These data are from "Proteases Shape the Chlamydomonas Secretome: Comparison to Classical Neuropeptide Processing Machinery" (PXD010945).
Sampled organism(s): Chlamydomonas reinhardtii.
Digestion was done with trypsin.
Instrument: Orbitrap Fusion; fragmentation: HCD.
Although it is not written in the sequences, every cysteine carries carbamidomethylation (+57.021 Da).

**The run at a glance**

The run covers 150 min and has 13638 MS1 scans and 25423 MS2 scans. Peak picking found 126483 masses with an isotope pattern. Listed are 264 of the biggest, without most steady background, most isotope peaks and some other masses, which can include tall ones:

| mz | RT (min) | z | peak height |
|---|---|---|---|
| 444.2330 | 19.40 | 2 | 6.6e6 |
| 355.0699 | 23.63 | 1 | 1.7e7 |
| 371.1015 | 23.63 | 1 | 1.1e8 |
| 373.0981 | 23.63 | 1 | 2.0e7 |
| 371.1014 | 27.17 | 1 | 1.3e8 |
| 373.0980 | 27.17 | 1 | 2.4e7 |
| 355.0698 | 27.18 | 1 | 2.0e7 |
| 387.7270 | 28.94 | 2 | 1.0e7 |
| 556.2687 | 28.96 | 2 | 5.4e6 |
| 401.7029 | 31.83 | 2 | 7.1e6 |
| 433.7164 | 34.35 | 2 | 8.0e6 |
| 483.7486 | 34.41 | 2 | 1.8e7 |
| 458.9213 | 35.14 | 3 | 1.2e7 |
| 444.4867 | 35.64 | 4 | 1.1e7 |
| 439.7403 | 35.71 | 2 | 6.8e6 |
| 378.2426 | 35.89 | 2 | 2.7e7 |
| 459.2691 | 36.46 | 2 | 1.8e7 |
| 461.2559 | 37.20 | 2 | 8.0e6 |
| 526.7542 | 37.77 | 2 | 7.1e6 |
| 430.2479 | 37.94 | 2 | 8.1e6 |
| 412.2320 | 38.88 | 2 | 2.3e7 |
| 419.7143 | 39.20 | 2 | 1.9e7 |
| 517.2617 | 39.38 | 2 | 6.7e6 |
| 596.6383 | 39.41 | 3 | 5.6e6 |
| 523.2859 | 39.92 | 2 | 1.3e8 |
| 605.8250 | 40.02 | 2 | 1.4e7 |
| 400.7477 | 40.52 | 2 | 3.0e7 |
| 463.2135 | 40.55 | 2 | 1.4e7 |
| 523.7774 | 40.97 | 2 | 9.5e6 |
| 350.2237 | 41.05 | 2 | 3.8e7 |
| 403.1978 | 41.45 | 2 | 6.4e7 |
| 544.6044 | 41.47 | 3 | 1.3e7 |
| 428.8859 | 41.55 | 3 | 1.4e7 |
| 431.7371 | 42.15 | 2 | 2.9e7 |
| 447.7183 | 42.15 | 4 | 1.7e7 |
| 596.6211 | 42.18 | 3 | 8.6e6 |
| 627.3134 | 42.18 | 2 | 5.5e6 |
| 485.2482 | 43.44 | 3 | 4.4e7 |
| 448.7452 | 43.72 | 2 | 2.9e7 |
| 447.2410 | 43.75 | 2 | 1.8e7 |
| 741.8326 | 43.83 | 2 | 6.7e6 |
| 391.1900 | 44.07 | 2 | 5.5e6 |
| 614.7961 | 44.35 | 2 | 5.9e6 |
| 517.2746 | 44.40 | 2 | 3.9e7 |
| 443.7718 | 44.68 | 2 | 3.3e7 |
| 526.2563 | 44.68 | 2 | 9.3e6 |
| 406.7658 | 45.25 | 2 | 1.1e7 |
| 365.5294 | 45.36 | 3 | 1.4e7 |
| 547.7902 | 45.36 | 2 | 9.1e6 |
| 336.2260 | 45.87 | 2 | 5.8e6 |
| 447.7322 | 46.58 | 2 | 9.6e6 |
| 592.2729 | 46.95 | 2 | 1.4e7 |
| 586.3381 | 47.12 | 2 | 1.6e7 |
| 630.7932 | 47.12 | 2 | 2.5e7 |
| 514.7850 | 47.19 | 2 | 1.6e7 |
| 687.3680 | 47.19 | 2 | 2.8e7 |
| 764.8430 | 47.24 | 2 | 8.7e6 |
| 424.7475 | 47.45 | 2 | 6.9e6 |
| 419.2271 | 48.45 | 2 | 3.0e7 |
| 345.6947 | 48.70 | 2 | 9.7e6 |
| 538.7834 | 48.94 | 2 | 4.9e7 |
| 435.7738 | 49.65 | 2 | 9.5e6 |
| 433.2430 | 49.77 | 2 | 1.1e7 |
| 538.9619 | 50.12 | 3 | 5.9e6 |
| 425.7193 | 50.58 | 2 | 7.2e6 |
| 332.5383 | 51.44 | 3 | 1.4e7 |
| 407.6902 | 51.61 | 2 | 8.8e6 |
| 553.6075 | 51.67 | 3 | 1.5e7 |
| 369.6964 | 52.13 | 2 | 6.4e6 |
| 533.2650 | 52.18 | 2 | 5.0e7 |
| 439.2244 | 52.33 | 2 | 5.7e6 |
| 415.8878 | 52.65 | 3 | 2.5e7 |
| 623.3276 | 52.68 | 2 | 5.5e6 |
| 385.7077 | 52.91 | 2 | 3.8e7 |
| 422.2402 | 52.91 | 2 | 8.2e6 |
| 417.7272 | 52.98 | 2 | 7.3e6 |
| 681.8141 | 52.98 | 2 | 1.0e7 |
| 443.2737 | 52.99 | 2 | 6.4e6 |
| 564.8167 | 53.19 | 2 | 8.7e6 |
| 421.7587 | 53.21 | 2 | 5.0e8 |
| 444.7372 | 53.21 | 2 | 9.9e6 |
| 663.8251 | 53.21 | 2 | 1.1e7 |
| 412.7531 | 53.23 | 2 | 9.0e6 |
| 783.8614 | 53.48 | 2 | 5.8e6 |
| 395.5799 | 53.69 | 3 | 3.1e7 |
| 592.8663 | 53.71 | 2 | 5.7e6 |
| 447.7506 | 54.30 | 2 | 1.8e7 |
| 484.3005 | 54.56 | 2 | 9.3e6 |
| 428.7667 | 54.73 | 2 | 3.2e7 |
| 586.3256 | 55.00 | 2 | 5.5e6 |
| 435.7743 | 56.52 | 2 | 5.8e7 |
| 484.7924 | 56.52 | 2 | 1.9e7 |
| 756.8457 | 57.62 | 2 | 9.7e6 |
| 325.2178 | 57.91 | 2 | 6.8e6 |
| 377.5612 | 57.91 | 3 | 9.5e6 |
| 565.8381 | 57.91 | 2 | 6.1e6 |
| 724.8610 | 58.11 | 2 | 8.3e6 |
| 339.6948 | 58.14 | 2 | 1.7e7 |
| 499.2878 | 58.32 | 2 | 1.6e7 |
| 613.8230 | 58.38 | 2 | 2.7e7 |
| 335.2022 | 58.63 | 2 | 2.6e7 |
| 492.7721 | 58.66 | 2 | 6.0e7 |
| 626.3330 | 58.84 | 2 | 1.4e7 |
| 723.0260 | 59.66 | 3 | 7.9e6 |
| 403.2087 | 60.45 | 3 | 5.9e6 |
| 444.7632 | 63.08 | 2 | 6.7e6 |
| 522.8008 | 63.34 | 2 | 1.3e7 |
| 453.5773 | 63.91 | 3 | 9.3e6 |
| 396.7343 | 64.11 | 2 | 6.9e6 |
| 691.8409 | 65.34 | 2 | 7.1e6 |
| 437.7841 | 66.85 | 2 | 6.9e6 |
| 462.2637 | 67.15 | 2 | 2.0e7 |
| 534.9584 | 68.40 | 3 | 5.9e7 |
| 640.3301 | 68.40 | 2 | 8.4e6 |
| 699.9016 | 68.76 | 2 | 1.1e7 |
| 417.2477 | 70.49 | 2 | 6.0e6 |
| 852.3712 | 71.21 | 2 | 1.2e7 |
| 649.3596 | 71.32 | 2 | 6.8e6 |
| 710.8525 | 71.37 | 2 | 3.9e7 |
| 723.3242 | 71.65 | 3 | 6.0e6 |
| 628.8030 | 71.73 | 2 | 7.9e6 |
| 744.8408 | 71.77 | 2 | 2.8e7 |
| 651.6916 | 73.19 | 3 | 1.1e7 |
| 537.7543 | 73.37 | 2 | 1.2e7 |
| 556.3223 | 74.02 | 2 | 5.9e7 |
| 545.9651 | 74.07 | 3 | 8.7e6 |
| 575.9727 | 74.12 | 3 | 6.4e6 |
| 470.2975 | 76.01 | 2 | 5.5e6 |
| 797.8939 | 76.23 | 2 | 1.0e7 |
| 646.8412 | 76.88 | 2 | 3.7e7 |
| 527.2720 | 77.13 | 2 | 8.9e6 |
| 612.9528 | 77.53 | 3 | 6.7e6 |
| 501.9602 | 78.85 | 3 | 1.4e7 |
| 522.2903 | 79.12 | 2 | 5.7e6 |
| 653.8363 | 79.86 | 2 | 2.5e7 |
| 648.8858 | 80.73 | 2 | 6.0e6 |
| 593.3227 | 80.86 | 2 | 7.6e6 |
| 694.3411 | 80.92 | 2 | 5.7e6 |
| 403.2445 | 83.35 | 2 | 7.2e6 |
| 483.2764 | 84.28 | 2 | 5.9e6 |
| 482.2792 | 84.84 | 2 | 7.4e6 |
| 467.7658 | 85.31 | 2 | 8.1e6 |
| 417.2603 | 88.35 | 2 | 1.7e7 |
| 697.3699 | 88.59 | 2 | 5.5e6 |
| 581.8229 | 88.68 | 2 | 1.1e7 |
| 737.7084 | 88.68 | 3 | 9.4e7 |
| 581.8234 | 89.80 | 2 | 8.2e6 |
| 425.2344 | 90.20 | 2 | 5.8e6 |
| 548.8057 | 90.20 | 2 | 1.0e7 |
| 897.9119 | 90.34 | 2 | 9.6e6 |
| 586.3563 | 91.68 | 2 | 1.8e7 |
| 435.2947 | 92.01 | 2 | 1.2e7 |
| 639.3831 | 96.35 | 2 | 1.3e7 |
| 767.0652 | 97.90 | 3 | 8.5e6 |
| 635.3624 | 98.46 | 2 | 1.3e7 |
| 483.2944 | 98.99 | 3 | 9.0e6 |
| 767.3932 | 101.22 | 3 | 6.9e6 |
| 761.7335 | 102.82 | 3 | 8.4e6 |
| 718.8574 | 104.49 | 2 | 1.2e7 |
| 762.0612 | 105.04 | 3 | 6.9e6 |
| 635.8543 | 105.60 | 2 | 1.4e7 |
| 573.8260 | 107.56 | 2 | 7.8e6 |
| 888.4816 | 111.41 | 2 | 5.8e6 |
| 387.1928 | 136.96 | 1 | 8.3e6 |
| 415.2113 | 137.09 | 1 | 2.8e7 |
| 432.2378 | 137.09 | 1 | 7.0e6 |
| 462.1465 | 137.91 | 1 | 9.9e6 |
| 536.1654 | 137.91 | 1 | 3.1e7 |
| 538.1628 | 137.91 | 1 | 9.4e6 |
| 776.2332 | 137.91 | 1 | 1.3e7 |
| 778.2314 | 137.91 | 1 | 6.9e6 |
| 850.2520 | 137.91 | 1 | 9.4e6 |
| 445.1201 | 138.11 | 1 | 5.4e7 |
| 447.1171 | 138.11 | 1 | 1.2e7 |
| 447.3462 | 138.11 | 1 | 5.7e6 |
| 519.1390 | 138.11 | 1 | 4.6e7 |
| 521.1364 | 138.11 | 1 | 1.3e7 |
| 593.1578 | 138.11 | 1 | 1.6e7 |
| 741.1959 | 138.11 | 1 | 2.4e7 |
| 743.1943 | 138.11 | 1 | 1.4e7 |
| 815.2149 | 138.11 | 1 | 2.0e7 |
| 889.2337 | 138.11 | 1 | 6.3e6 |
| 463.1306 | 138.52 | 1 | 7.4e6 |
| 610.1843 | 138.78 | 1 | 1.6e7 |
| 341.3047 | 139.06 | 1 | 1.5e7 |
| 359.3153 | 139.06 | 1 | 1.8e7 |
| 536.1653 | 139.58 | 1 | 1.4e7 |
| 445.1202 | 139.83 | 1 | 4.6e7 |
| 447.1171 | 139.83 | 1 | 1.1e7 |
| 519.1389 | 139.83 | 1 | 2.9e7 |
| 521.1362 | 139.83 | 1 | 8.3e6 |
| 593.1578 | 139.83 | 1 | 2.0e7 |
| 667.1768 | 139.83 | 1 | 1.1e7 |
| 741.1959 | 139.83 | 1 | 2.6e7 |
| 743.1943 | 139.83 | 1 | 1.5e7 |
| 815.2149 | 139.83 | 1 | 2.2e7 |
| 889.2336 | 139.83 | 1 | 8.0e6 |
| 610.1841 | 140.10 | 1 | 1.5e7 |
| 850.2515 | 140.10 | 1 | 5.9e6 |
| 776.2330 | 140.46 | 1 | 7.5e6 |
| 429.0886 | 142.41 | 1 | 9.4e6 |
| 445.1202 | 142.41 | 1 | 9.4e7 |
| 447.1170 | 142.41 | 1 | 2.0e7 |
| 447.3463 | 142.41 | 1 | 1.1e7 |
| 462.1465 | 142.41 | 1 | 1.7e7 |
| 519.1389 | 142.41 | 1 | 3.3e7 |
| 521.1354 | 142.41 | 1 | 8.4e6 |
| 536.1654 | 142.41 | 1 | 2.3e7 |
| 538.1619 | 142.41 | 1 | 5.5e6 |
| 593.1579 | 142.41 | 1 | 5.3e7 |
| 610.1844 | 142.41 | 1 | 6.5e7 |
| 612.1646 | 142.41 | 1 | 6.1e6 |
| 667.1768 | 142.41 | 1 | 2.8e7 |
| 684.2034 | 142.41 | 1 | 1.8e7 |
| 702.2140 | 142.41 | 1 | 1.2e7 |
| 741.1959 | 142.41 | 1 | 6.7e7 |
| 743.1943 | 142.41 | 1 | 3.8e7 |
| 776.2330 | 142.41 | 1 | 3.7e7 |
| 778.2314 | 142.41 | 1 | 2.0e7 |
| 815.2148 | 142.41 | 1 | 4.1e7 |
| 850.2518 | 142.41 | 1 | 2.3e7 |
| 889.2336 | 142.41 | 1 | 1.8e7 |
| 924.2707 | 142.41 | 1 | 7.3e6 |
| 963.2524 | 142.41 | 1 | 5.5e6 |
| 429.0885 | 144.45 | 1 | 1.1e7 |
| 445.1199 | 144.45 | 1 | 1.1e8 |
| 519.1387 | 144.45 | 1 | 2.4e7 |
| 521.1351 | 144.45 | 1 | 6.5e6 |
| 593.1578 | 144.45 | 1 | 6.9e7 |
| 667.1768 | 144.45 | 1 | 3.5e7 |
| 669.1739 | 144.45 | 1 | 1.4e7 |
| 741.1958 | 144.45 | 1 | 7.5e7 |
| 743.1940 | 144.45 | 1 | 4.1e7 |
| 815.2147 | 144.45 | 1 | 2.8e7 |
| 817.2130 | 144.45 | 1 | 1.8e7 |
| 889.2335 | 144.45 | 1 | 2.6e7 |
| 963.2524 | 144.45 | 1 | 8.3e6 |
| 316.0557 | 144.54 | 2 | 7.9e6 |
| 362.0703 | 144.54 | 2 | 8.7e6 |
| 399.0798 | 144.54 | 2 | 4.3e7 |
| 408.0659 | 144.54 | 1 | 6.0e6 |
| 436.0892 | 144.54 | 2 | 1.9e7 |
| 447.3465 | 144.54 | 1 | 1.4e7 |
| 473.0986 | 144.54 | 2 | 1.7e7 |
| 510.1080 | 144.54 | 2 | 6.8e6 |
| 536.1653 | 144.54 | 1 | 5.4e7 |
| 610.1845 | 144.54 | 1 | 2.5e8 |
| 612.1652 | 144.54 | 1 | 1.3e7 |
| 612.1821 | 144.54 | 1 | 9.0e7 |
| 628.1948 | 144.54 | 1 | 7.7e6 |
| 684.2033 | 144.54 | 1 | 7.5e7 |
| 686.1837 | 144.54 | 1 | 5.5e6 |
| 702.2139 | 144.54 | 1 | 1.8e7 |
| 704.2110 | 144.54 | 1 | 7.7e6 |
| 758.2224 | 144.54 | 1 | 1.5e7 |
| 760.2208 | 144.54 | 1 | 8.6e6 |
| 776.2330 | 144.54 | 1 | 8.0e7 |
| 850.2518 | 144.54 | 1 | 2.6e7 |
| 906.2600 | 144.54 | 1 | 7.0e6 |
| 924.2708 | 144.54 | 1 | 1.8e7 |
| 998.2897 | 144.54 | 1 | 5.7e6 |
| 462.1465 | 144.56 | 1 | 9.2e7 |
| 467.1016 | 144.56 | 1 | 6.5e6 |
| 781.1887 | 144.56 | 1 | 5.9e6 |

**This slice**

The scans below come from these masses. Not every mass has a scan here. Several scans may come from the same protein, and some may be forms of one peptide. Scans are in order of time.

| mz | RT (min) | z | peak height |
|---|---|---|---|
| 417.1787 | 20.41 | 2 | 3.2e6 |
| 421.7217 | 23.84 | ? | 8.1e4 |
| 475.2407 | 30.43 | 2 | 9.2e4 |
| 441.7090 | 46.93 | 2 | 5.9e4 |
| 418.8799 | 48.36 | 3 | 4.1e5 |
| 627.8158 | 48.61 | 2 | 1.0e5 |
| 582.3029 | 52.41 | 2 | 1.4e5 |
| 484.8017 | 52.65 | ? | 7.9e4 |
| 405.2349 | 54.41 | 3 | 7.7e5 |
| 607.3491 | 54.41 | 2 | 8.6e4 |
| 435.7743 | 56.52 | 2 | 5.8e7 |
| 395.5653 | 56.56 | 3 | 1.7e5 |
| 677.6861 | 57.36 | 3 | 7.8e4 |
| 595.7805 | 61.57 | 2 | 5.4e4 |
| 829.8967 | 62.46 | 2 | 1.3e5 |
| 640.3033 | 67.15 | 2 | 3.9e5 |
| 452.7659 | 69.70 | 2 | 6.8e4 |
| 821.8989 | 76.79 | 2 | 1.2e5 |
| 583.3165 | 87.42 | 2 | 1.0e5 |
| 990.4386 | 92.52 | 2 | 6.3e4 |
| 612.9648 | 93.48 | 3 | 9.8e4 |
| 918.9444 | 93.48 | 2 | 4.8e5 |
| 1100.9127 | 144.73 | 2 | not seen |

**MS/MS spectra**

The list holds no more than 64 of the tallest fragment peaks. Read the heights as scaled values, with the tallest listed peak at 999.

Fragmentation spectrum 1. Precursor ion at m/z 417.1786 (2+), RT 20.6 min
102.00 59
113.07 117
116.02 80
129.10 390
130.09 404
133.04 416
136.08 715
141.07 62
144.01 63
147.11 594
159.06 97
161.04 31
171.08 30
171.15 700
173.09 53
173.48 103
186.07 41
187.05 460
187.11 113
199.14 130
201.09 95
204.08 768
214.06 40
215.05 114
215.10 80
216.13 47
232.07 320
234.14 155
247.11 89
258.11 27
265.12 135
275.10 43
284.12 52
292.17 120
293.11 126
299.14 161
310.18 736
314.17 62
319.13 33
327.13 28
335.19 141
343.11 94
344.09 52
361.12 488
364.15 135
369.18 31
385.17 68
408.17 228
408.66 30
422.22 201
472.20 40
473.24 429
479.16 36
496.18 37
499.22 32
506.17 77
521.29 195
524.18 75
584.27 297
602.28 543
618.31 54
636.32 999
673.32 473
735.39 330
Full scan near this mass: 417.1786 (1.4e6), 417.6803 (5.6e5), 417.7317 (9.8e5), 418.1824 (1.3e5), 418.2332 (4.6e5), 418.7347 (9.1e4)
Possible identities: no reliable match

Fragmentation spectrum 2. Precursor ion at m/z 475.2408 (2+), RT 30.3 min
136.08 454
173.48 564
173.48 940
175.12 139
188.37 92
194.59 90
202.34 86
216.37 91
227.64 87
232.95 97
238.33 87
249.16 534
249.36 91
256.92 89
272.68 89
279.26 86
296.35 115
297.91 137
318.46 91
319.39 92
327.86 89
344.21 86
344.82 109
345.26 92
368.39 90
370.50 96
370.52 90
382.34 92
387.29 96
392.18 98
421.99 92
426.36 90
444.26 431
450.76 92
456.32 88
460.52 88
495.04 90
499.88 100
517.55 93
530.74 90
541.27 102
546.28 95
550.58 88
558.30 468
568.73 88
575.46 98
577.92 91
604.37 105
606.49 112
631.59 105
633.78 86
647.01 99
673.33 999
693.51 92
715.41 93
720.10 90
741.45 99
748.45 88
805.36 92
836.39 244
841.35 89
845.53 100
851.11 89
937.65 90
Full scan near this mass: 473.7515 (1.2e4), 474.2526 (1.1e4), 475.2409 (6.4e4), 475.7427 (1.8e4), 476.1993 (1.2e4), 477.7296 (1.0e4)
Possible identities:
* LYDNPATR (near certain, 99%)
From: Cyclic phosphodiesterase (CHLRE_10g419600v5, A8ICY4)
Marked peaks: y6 at 673.33, a2 at 249.16, y5 at 558.30, immonium Y at 136.08, y4 at 444.26, y7 at 836.39, y1 at 175.12, y5-NH3 at 541.27, b3 at 392.18

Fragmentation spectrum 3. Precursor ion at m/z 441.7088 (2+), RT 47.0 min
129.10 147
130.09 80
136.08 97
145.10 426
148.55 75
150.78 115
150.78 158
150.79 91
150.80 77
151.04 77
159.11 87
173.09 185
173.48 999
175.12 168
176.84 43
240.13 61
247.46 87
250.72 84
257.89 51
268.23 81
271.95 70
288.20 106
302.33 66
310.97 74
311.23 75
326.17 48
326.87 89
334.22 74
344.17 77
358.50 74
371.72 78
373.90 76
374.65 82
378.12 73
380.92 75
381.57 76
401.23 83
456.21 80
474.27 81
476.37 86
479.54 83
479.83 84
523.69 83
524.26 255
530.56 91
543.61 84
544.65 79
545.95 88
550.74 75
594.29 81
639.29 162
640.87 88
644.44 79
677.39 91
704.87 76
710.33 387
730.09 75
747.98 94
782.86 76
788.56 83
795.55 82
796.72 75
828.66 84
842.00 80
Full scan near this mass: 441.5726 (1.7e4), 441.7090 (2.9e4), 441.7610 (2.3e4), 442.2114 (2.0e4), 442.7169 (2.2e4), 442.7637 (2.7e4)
Possible identities:
* TAADYWR (very likely, 95%)
From: Phosphotyrosine protein phosphatase I domain-containing protein (CHLRE_14g632767v5, A0A2K3CYU2)
Marked peaks: a2 at 145.10, y5 at 710.33, y3 at 524.26, b2 at 173.09, y1 at 175.12, y4 at 639.29, immonium Y at 136.08, y2-NH3 at 344.17

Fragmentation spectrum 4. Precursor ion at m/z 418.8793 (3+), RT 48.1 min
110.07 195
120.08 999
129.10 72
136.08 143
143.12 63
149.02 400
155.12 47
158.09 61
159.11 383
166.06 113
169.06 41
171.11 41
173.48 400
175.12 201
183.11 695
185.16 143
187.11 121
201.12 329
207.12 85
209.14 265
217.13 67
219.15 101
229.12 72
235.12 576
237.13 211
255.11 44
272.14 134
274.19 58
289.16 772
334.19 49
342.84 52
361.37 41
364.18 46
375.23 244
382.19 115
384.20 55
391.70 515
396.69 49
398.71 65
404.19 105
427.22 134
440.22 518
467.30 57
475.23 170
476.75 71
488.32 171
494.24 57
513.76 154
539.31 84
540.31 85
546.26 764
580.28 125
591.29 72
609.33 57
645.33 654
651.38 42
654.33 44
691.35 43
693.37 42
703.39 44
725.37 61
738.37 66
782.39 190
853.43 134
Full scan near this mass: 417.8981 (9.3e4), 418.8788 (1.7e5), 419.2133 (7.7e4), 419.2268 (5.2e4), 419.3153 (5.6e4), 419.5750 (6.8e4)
Possible identities:
* EVFPHVAADNR (near certain, 99%)
From: mannose-1-phosphate guanylyltransferase (CHLRE_16g672800v5, A8J3F9)
Marked peaks: immonium F at 120.08, y2 at 289.16, y5 at 546.26, y6 at 645.33, int(PH) at 235.12, y8²⁺ at 440.22, y7²⁺ at 391.70, a2 at 201.12, int(HV-CO) at 209.14, int(HV) at 237.13, y1 at 175.12, immonium H at 110.07, y7 at 782.39, y4 at 475.23, y9²⁺ at 513.76, y2-NH3 at 272.14, int(FPH) at 382.19, y3 at 404.19, int(PH-CO) at 207.12, b2 at 229.12, int(PHVAAD) at 591.29, int(VA-CO) at 143.12, y1-NH3 at 158.09, y9³⁺ at 342.84, int(PHV) at 334.19, b6-H2O at 691.35, int(VA) at 171.11

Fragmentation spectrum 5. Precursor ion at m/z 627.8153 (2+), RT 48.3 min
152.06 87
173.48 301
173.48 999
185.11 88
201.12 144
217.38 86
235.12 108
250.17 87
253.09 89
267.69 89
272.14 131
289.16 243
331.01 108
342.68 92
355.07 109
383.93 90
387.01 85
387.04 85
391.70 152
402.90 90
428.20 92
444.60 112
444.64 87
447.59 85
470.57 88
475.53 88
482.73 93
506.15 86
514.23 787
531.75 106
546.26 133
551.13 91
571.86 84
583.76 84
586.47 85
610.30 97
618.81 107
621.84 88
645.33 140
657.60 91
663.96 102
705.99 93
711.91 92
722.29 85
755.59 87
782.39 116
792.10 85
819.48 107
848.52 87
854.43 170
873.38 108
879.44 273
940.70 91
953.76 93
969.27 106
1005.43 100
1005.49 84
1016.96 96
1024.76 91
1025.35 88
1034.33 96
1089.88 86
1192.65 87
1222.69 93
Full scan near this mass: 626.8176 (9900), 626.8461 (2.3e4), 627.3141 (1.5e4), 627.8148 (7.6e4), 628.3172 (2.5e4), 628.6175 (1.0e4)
Same neutral mass as scan 4, at another charge and at about the same time. Shared peaks include scan 4's y2, y5, y6, y7 and y7²⁺.
Possible identities:
* EVFPHVAADNR (near certain, 99%)
From: mannose-1-phosphate guanylyltransferase (CHLRE_16g672800v5, A8J3F9)
Marked peaks: y8 at 879.44, y2 at 289.16, y7²⁺ at 391.70, a2 at 201.12, y6 at 645.33, y5 at 546.26, y2-NH3 at 272.14, y7 at 782.39, p-H2O²⁺ at 618.81, b5 at 610.30

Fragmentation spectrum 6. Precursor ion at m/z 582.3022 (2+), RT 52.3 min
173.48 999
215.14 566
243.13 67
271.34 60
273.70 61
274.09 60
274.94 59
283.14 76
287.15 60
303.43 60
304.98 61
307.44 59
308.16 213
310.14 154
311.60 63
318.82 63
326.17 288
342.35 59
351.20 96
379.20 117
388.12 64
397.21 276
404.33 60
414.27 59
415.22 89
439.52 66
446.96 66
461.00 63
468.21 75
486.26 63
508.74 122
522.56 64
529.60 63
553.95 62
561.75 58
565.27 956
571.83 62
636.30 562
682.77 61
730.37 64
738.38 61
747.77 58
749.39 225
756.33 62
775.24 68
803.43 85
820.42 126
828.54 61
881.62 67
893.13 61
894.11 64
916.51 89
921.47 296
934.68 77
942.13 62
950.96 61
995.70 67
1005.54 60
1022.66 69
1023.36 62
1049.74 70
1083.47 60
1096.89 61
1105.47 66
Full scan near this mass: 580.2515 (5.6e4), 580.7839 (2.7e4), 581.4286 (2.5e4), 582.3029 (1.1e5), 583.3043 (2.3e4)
Possible identities:
* EITALAPSAM(+31.99)K (very likely, 90%)
From: Actin (P53498)
Marked peaks: y5 at 565.27, a2 at 215.14, y6 at 636.30, y9 at 921.47, b3-H2O at 326.17, b4-H2O at 397.21, y7 at 749.39, y2 at 310.14, y8 at 820.42, b4 at 415.22, y5²⁺ at 283.14, y4 at 468.21, b2 at 243.13

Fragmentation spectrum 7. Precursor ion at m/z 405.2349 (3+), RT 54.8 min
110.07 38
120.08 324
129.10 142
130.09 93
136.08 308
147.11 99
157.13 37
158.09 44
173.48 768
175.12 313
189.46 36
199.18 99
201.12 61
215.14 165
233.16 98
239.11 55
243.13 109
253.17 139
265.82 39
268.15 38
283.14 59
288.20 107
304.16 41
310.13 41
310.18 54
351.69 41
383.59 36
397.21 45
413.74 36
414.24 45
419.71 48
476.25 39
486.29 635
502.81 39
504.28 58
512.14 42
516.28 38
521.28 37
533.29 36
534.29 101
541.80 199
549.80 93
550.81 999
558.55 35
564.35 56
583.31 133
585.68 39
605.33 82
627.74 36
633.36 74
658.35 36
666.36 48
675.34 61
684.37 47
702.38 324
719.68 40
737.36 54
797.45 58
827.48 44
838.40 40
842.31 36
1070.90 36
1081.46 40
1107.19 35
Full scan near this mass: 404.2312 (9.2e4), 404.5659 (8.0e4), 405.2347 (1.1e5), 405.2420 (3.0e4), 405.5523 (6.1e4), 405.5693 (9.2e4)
Possible identities:
* IELRPTSIER (near certain, 99%)
From: mannose-1-phosphate guanylyltransferase (CHLRE_16g672800v5, A8J3F9)
Marked peaks: y9²⁺ at 550.81, y8²⁺ at 486.29, y6 at 702.38, y1 at 175.12, y9-H2O²⁺ at 541.80, a2 at 215.14, b2 at 243.13, y5 at 605.33, int(SI) at 201.12, y4 at 504.28, b7 at 797.45, y6-H2O at 684.37, y1-NH3 at 158.09, y6²⁺ at 351.69, y2 at 304.16

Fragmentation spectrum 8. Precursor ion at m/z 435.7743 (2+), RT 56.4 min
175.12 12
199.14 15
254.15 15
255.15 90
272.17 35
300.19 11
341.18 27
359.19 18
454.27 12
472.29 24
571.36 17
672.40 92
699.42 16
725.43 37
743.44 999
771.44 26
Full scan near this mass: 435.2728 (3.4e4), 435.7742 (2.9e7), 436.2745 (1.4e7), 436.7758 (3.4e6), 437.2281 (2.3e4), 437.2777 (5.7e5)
Possible identities:
* LLATSPLR (toss-up, 45%)
* something unlisted (toss-up, 55%)
From: Uncharacterized protein (CHLRE_12g489350v5, A0A2K3D276), if the peptide is right
Marked peaks: y4 at 472.29, y1 at 175.12

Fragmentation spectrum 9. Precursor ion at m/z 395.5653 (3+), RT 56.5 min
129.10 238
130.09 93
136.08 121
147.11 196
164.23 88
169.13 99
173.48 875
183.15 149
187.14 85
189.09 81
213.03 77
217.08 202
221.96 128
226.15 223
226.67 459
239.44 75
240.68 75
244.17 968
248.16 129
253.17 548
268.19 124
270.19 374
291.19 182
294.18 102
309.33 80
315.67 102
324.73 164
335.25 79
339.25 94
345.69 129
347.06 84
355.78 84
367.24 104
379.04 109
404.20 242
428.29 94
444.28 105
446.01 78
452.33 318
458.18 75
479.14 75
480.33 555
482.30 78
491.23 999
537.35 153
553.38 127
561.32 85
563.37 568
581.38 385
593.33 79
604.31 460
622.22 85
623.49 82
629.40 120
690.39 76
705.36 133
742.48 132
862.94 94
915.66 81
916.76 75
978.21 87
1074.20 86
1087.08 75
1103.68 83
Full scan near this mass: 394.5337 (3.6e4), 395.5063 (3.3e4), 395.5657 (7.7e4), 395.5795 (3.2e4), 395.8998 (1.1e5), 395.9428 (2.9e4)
Possible identities:
* LRPLTLSCPK (near certain, 99%)
From: mannose-1-phosphate guanylyltransferase (CHLRE_16g672800v5, A8J3F9)
Marked peaks: y4 at 491.23, y2 at 244.17, b5-H2O at 563.37, b4 at 480.33, b2-NH3 at 253.17, y5 at 604.31, b5 at 581.38, b2 at 270.19, a4 at 452.33, y3 at 404.20, y1-H2O at 129.10, y2-H2O at 226.15, y1 at 147.11, b5²⁺ at 291.19, y6 at 705.36, a5 at 553.38, b3 at 367.24, a3 at 339.25, y1-NH3 at 130.09

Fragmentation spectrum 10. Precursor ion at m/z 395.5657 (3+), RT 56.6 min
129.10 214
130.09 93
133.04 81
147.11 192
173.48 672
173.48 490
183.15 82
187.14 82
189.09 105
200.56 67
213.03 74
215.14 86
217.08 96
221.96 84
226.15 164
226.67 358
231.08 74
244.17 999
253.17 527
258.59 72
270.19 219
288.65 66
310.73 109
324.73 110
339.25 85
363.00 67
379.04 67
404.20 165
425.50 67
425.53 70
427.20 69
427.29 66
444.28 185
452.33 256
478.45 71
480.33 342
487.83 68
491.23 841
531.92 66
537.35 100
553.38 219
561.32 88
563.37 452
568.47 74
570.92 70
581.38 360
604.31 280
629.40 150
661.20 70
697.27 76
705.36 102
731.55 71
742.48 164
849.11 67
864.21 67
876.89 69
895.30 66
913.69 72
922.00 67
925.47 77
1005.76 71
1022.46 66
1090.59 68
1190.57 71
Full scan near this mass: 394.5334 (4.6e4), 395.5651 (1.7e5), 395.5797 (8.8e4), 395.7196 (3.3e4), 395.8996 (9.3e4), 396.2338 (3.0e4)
The same precursor as scan 9 and at about the same time. The peaks in common include that scan's b4, b5, y1, y2, y3, y4, y5 and y6.
Possible identities:
* LRPLTLSCPK (near certain, 99%)
From: mannose-1-phosphate guanylyltransferase (CHLRE_16g672800v5, A8J3F9)
Marked peaks: y2 at 244.17, y4 at 491.23, b2-NH3 at 253.17, b5-H2O at 563.37, b5 at 581.38, b4 at 480.33, y5 at 604.31, a4 at 452.33, b2 at 270.19, a5 at 553.38, y1-H2O at 129.10, y1 at 147.11, y3 at 404.20, y2-H2O at 226.15, y6 at 705.36, y1-NH3 at 130.09, int(LT) at 215.14, a3 at 339.25, int(LT-CO) at 187.14, immonium C(cam) at 133.04

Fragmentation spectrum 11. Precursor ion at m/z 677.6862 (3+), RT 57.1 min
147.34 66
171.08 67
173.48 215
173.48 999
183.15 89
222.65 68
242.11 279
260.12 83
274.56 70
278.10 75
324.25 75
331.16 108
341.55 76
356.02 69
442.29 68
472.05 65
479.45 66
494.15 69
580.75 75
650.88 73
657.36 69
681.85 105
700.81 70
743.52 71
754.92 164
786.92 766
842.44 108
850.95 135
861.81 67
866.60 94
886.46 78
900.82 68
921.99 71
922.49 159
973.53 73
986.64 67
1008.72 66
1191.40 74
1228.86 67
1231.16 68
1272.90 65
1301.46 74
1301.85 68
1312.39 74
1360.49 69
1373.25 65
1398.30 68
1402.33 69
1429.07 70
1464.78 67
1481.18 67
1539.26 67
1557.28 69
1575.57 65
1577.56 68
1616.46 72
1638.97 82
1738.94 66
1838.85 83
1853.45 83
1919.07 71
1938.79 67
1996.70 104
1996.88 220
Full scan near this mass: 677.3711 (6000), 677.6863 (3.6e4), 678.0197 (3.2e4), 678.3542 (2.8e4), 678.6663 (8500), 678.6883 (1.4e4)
Possible identities:
* STAAQPISTM(+15.99)ELKPDVAQK (very likely, 90%)
From: phosphoserine phosphatase (CHLRE_04g217955v5, A0A2K3DTK0)
Marked peaks: y14²⁺ at 786.92, b3-H2O at 242.11, y14-CH4SO²⁺ at 754.92, y15²⁺ at 850.95, b4 at 331.16, y15-NH3²⁺ at 842.44, y12²⁺ at 681.85, b3 at 260.12, y16²⁺ at 886.46, y17²⁺ at 921.99, y6 at 657.36, b2-H2O at 171.08

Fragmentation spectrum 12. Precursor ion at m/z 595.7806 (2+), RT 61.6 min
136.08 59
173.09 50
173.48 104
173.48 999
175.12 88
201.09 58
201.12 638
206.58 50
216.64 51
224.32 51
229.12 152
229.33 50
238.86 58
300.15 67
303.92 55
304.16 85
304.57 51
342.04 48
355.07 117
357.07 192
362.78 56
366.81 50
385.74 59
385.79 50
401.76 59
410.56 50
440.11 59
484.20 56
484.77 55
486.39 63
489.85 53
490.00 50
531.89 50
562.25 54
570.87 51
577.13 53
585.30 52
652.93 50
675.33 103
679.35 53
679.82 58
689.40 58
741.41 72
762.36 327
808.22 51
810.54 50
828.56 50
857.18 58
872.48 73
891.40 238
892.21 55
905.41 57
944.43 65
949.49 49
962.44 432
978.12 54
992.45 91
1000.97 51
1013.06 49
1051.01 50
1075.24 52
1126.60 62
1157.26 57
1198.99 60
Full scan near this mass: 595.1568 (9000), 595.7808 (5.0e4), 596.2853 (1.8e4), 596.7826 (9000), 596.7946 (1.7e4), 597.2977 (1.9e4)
Possible identities:
* DIAESIEEER (near certain, 99%)
From: C3H1-type domain-containing protein (CHLRE_01g014050v5, A0A2K3E5M6)
Marked peaks: a2 at 201.12, y8 at 962.44, y6 at 762.36, y7 at 891.40, b2 at 229.12, y5 at 675.33, y1 at 175.12, y2 at 304.16, b3 at 300.15, y8-H2O at 944.43, y4 at 562.25

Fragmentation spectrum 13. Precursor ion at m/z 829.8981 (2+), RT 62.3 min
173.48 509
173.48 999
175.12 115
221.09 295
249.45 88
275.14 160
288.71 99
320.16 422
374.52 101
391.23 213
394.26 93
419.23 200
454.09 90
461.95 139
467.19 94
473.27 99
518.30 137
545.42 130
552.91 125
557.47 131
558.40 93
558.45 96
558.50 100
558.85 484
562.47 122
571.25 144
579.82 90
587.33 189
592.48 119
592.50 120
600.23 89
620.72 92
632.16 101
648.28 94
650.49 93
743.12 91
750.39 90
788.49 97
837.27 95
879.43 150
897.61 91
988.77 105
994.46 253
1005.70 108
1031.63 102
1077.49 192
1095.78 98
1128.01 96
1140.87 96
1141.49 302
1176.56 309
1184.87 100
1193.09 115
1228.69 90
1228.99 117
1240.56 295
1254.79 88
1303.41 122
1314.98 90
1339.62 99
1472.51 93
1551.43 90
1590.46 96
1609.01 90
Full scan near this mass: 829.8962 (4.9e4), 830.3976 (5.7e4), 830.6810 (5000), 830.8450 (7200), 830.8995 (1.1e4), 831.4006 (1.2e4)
Possible identities:
* YGVVVM(+15.99)DEYGQVQR (near certain, 99%)
From: mannose-1-phosphate guanylyltransferase (CHLRE_16g672800v5, A8J3F9)
Marked peaks: b3 at 320.16, y10-CH4SO at 1176.56, y9 at 1141.49, b2 at 221.09, y10 at 1240.56, y8 at 994.46, a4 at 391.23, b4 at 419.23, y9-CH4SO at 1077.49, y5 at 587.33, y7 at 879.43, y9²⁺ at 571.25, b5 at 518.30, y1 at 175.12, y11 at 1339.62, y6 at 750.39

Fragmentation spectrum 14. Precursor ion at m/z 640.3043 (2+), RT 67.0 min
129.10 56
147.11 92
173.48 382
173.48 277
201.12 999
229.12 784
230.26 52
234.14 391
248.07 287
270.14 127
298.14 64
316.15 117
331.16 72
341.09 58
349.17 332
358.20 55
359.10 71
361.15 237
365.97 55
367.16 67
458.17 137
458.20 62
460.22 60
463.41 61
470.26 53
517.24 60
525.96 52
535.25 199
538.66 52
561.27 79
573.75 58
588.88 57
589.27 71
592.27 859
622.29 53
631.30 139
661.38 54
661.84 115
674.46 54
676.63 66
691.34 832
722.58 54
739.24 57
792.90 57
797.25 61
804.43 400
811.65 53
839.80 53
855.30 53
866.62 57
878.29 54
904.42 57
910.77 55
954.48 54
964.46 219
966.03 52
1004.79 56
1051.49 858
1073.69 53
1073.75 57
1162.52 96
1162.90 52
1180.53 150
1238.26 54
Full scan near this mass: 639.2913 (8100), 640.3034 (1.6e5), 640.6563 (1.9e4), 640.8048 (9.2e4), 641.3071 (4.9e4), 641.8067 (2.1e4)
Possible identities:
* VESCIVGWDSK (near certain, 99%)
From: mannose-1-phosphate guanylyltransferase (CHLRE_16g672800v5, A8J3F9)
Marked peaks: a2 at 201.12, y5 at 592.27, y9 at 1051.49, y6 at 691.34, b2 at 229.12, y7 at 804.43, y2 at 234.14, y3 at 349.17, int(SC) at 248.07, int(SCI) at 361.15, y8 at 964.46, y4 at 535.25, y10 at 1180.53, p-H2O²⁺ at 631.30, b4-H2O at 458.17, b3 at 316.15, y10-H2O at 1162.52, y1 at 147.11, a5 at 561.27, y3-H2O at 331.16, b5 at 589.27, b3-H2O at 298.14, int(VGWD) at 458.20, int(SCIV) at 460.22, y4-H2O at 517.24, y1-H2O at 129.10

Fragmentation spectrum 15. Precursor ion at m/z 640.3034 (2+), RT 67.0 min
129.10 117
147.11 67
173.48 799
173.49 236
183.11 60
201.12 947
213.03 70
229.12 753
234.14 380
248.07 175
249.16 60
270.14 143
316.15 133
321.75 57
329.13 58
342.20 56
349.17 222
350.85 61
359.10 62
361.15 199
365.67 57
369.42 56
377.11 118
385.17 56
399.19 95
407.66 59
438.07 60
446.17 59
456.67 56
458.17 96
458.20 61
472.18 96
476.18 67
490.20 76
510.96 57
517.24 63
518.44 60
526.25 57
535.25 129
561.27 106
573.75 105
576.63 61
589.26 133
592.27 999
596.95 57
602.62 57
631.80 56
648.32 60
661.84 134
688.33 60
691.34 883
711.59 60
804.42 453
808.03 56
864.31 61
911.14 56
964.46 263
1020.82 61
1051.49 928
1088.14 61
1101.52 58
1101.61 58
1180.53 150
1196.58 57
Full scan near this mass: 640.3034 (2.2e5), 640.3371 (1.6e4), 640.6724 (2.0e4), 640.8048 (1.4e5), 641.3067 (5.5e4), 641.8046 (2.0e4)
Same precursor as scan 14 and at about the same time. The peaks in common include that scan's y3, y4, y5, y6, y7, y8, y9 and y10.
Possible identities:
* VESCIVGWDSK (near certain, 99%)
From: mannose-1-phosphate guanylyltransferase (CHLRE_16g672800v5, A8J3F9)
Marked peaks: y5 at 592.27, a2 at 201.12, y9 at 1051.49, y6 at 691.34, b2 at 229.12, y7 at 804.42, y2 at 234.14, y8 at 964.46, y3 at 349.17, int(SCI) at 361.15, int(SC) at 248.07, y10 at 1180.53, b3 at 316.15, b5 at 589.26, y4 at 535.25, int(ESC) at 377.11, y1-H2O at 129.10, a5 at 561.27, b4-H2O at 458.17, int(ESCI) at 490.20, y1 at 147.11, b4 at 476.18, y4-H2O at 517.24, int(ESC-H2O) at 359.10, int(VGWD) at 458.20, b6 at 688.33, int(GWDS) at 446.17, y9²⁺ at 526.25

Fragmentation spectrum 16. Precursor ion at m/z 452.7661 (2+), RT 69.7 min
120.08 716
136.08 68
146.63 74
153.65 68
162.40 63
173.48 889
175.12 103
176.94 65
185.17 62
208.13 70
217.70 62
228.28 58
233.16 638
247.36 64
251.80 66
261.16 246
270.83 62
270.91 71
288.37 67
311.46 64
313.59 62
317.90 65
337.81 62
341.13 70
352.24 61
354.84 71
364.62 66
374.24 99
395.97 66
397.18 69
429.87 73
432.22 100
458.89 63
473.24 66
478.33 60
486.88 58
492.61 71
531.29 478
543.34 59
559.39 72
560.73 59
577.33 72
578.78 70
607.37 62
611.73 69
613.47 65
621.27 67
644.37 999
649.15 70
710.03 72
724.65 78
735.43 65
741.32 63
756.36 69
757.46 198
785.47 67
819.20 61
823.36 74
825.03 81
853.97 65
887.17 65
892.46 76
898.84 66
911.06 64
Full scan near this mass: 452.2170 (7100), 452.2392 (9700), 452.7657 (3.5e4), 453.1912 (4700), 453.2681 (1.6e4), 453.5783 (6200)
Possible identities:
* FLLVQER (very likely, 95%)
From: Uncharacterized protein (CHLRE_08g385450v5, A8IYY6)
Marked peaks: y5 at 644.37, immonium F at 120.08, a2 at 233.16, y4 at 531.29, b2 at 261.16, y6 at 757.46, y1 at 175.12, y3 at 432.22, b3 at 374.24

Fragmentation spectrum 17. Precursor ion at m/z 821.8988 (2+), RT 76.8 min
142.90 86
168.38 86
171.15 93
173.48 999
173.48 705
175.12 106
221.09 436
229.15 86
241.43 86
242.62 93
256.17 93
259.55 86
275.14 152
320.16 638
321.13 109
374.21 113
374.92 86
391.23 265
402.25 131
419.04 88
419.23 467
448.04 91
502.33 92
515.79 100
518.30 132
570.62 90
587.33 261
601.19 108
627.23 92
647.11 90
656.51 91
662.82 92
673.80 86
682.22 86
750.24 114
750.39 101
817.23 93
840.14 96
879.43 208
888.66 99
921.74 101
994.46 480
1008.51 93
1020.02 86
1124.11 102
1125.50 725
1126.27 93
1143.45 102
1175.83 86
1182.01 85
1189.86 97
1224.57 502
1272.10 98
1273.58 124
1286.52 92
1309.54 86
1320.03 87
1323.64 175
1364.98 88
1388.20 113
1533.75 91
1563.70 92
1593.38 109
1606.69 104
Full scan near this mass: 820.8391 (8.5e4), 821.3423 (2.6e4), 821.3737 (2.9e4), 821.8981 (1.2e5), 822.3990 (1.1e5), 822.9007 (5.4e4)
Compared with scan 13, this peptide measures about 16.00 Da lighter. Shared peaks include that scan's b3, b4, b5, y1, y5, y6, y7 and y8. Shifted by that mass: scan 13's y9 to 1125.50, y10 to 1224.57, y11 to 1323.64.
Possible identities:
* YGVVVMDEYGQVQR (near certain, 99%)
From: mannose-1-phosphate guanylyltransferase (CHLRE_16g672800v5, A8J3F9)
Marked peaks: y9 at 1125.50, b3 at 320.16, y10 at 1224.57, y8 at 994.46, b4 at 419.23, b2 at 221.09, a4 at 391.23, y5 at 587.33, y7 at 879.43, y11 at 1323.64, b5 at 518.30, y3 at 402.25, y1 at 175.12, y6 at 750.39, int(GVV) at 256.17

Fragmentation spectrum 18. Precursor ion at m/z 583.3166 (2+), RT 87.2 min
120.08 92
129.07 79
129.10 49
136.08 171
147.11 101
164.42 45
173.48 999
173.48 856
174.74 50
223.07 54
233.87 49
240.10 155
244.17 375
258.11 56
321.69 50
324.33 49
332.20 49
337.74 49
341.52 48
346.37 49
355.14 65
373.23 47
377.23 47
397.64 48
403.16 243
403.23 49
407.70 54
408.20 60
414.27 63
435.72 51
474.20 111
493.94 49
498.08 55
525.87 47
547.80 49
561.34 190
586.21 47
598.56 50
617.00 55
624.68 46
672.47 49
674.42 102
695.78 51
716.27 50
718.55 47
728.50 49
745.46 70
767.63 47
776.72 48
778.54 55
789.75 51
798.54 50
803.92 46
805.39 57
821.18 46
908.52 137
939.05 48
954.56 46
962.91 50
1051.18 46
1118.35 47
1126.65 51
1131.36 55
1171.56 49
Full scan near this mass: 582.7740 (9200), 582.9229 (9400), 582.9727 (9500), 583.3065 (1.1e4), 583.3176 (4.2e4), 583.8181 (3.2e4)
Possible identities:
* EQYAIFAVPK (near certain, 99%)
From: Cyclic phosphodiesterase (CHLRE_10g419600v5, A8ICY4)
Marked peaks: y2 at 244.17, b3-H2O at 403.16, y5 at 561.34, immonium Y at 136.08, b2-H2O at 240.10, y8 at 908.52, b4-H2O at 474.20, y6 at 674.42, y1 at 147.11, immonium F at 120.08, y7 at 745.46, y4 at 414.27, b7-H2O at 805.39, b2 at 258.11, y1-H2O at 129.10, int(AIFA) at 403.23, int(AIF) at 332.20

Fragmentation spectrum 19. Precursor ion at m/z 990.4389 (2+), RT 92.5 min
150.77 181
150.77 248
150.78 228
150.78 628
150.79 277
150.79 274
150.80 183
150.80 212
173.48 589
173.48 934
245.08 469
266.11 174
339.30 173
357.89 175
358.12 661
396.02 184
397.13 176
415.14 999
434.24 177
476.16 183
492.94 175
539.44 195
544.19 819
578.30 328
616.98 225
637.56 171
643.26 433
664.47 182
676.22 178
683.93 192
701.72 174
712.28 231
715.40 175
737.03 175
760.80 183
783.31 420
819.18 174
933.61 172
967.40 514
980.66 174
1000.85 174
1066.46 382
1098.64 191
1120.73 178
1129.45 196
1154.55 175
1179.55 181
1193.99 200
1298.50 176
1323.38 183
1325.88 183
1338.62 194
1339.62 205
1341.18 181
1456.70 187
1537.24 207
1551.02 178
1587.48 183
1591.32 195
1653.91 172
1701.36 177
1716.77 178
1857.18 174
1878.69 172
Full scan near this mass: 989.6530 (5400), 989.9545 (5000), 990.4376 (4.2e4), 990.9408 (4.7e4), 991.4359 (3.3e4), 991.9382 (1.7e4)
Possible identities:
* (+42.01)-ADEGEVSALVCDNGSGMVK (near certain, 99%)
From: Actin (P53498)
Marked peaks: b4 at 415.14, b5 at 544.19, b3 at 358.12, y9 at 967.40, b6 at 643.26, b8-H2O at 783.31, y10 at 1066.46, y6 at 578.30, b7-H2O at 712.28, y11 at 1179.55, y4 at 434.24, b4-H2O at 397.13

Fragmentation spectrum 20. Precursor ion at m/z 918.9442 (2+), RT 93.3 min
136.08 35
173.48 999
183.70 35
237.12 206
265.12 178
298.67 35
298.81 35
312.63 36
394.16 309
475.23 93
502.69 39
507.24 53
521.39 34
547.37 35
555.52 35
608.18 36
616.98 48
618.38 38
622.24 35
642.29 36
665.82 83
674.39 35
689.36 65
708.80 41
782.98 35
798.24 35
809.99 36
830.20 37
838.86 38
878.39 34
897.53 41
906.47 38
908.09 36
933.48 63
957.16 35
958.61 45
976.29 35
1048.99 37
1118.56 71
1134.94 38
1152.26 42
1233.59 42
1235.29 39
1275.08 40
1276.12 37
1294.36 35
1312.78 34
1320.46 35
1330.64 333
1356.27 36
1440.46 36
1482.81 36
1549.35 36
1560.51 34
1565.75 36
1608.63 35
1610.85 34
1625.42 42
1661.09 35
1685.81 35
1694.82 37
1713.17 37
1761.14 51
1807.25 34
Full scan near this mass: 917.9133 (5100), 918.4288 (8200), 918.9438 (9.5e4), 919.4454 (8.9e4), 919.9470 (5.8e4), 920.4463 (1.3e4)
Possible identities:
* TYELPDGQMITIGNER (near certain, 99%)
From: Actin (P53498)
Marked peaks: y12 at 1330.64, b3 at 394.16, a2 at 237.12, b2 at 265.12, y4 at 475.23, y12²⁺ at 665.82, y10 at 1118.56, y6 at 689.36, y8 at 933.48, b4 at 507.24, y11 at 1233.59, int(PDGQMI) at 642.29, immonium Y at 136.08

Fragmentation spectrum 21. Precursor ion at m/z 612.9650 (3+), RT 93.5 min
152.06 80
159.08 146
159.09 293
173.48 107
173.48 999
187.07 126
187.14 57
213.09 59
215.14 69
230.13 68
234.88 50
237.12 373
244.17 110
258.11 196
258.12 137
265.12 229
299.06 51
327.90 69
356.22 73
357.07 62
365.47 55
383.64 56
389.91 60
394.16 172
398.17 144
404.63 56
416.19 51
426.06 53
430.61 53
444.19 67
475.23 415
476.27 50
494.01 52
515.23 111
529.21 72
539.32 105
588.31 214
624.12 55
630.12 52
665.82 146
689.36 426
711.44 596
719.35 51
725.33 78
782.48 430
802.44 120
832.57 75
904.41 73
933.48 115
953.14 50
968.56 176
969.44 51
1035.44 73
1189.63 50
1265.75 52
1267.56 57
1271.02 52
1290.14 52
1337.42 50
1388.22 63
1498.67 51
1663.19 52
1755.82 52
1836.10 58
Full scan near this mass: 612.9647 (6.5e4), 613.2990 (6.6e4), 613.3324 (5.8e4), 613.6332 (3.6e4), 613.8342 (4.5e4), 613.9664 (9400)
The same neutral mass as scan 20, in a different charge state and at about the same time. The peaks in common include scan 20's b2, b3, y4, y6, y8 and y12²⁺.
Possible identities:
* TYELPDGQMITIGNER (near certain, 99%)
From: Actin (P53498)
Marked peaks: y6 at 689.36, y4 at 475.23, a2 at 237.12, b2 at 265.12, y5 at 588.31, b3 at 394.16, y12²⁺ at 665.82, int(PDGQ) at 398.17, y7 at 802.44, y8 at 933.48, b9 at 1035.44, b8 at 904.41, int(PDGQM) at 529.21
Another precursor seems to contribute: DAAWAPSLGLPK/2 at m/z 613.33, with b2 at 187.07, y2 at 244.17, b3 at 258.11, b4 at 444.19, b5 at 515.23, y7 at 711.44, y8 at 782.48, y9 at 968.56

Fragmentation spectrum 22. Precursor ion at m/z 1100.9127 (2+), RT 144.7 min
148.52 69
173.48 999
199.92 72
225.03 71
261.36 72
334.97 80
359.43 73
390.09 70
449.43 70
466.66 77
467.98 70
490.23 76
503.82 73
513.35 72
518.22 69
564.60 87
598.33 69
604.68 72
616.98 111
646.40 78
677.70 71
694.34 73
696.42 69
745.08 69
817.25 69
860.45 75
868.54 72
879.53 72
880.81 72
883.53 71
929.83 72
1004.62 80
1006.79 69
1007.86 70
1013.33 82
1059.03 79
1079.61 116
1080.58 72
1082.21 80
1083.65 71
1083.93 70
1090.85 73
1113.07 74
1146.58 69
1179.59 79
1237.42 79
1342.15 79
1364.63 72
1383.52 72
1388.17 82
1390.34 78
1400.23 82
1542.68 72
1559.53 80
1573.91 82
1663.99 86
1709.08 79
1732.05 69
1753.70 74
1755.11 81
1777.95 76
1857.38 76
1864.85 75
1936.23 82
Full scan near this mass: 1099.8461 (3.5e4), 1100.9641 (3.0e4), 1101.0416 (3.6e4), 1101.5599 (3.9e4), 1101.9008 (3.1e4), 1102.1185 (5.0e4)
Possible identities: no confident match

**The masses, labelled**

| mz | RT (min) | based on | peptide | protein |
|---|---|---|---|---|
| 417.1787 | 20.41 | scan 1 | unknown | - |
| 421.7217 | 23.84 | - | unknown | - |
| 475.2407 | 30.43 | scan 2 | LYDNPATR | Cyclic phosphodiesterase (A8ICY4) |
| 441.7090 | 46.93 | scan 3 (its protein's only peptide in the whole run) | TAADYWR | Phosphotyrosine protein phosphatase I domain-containing protein (A0A2K3CYU2) (rests on one peptide) |
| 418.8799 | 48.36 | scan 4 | EVFPHVAADNR | mannose-1-phosphate guanylyltransferase (A8J3F9) |
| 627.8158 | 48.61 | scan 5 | EVFPHVAADNR | mannose-1-phosphate guanylyltransferase (A8J3F9) |
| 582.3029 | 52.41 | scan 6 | EITALAPSAM(+31.99)K | Actin (P53498) |
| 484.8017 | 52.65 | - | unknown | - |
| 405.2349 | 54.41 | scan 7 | IELRPTSIER | mannose-1-phosphate guanylyltransferase (A8J3F9) |
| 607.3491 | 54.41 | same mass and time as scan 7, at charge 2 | IELRPTSIER | mannose-1-phosphate guanylyltransferase (A8J3F9) |
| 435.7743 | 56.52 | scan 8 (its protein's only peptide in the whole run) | LLATSPLR (only a guess) | Uncharacterized protein (A0A2K3D276), if the peptide is right (rests on one peptide) |
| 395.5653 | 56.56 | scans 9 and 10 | LRPLTLSCPK | mannose-1-phosphate guanylyltransferase (A8J3F9) |
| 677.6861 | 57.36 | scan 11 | STAAQPISTM(+15.99)ELKPDVAQK | phosphoserine phosphatase (A0A2K3DTK0) |
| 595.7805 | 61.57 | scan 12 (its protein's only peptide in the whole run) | DIAESIEEER | C3H1-type domain-containing protein (A0A2K3E5M6) (rests on one peptide) |
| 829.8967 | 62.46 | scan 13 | YGVVVM(+15.99)DEYGQVQR | mannose-1-phosphate guanylyltransferase (A8J3F9) |
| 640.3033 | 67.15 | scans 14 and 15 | VESCIVGWDSK | mannose-1-phosphate guanylyltransferase (A8J3F9) |
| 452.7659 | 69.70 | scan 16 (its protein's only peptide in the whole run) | FLLVQER | Uncharacterized protein (A8IYY6) (rests on one peptide) |
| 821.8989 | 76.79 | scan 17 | YGVVVMDEYGQVQR | mannose-1-phosphate guanylyltransferase (A8J3F9) |
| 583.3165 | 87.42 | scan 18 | EQYAIFAVPK | Cyclic phosphodiesterase (A8ICY4) |
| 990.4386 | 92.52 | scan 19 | (+42.01)-ADEGEVSALVCDNGSGMVK | Actin (P53498) |
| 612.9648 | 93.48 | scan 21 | TYELPDGQMITIGNER | Actin (P53498) |
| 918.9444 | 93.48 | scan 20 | TYELPDGQMITIGNER | Actin (P53498) |
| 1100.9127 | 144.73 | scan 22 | unknown | - |

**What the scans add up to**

- Scans 2 and 18: 2 peptides of Cyclic phosphodiesterase (CHLRE_10g419600v5, A8ICY4). These scans cover residues 5-14 and 140-147 of its 183 residues.
- Scans 4, 5, 7, 9, 10, 13, 14, 15 and 17: 5 peptides of mannose-1-phosphate guanylyltransferase (CHLRE_16g672800v5, A8J3F9). These scans cover residues 14-23, 145-158, 186-206 and 303-313 of its 360 residues.
- Scans 6, 19, 20 and 21: 3 peptides of Actin (P53498). These scans cover residues 2-20, 241-256 and 318-328 of its 377 residues.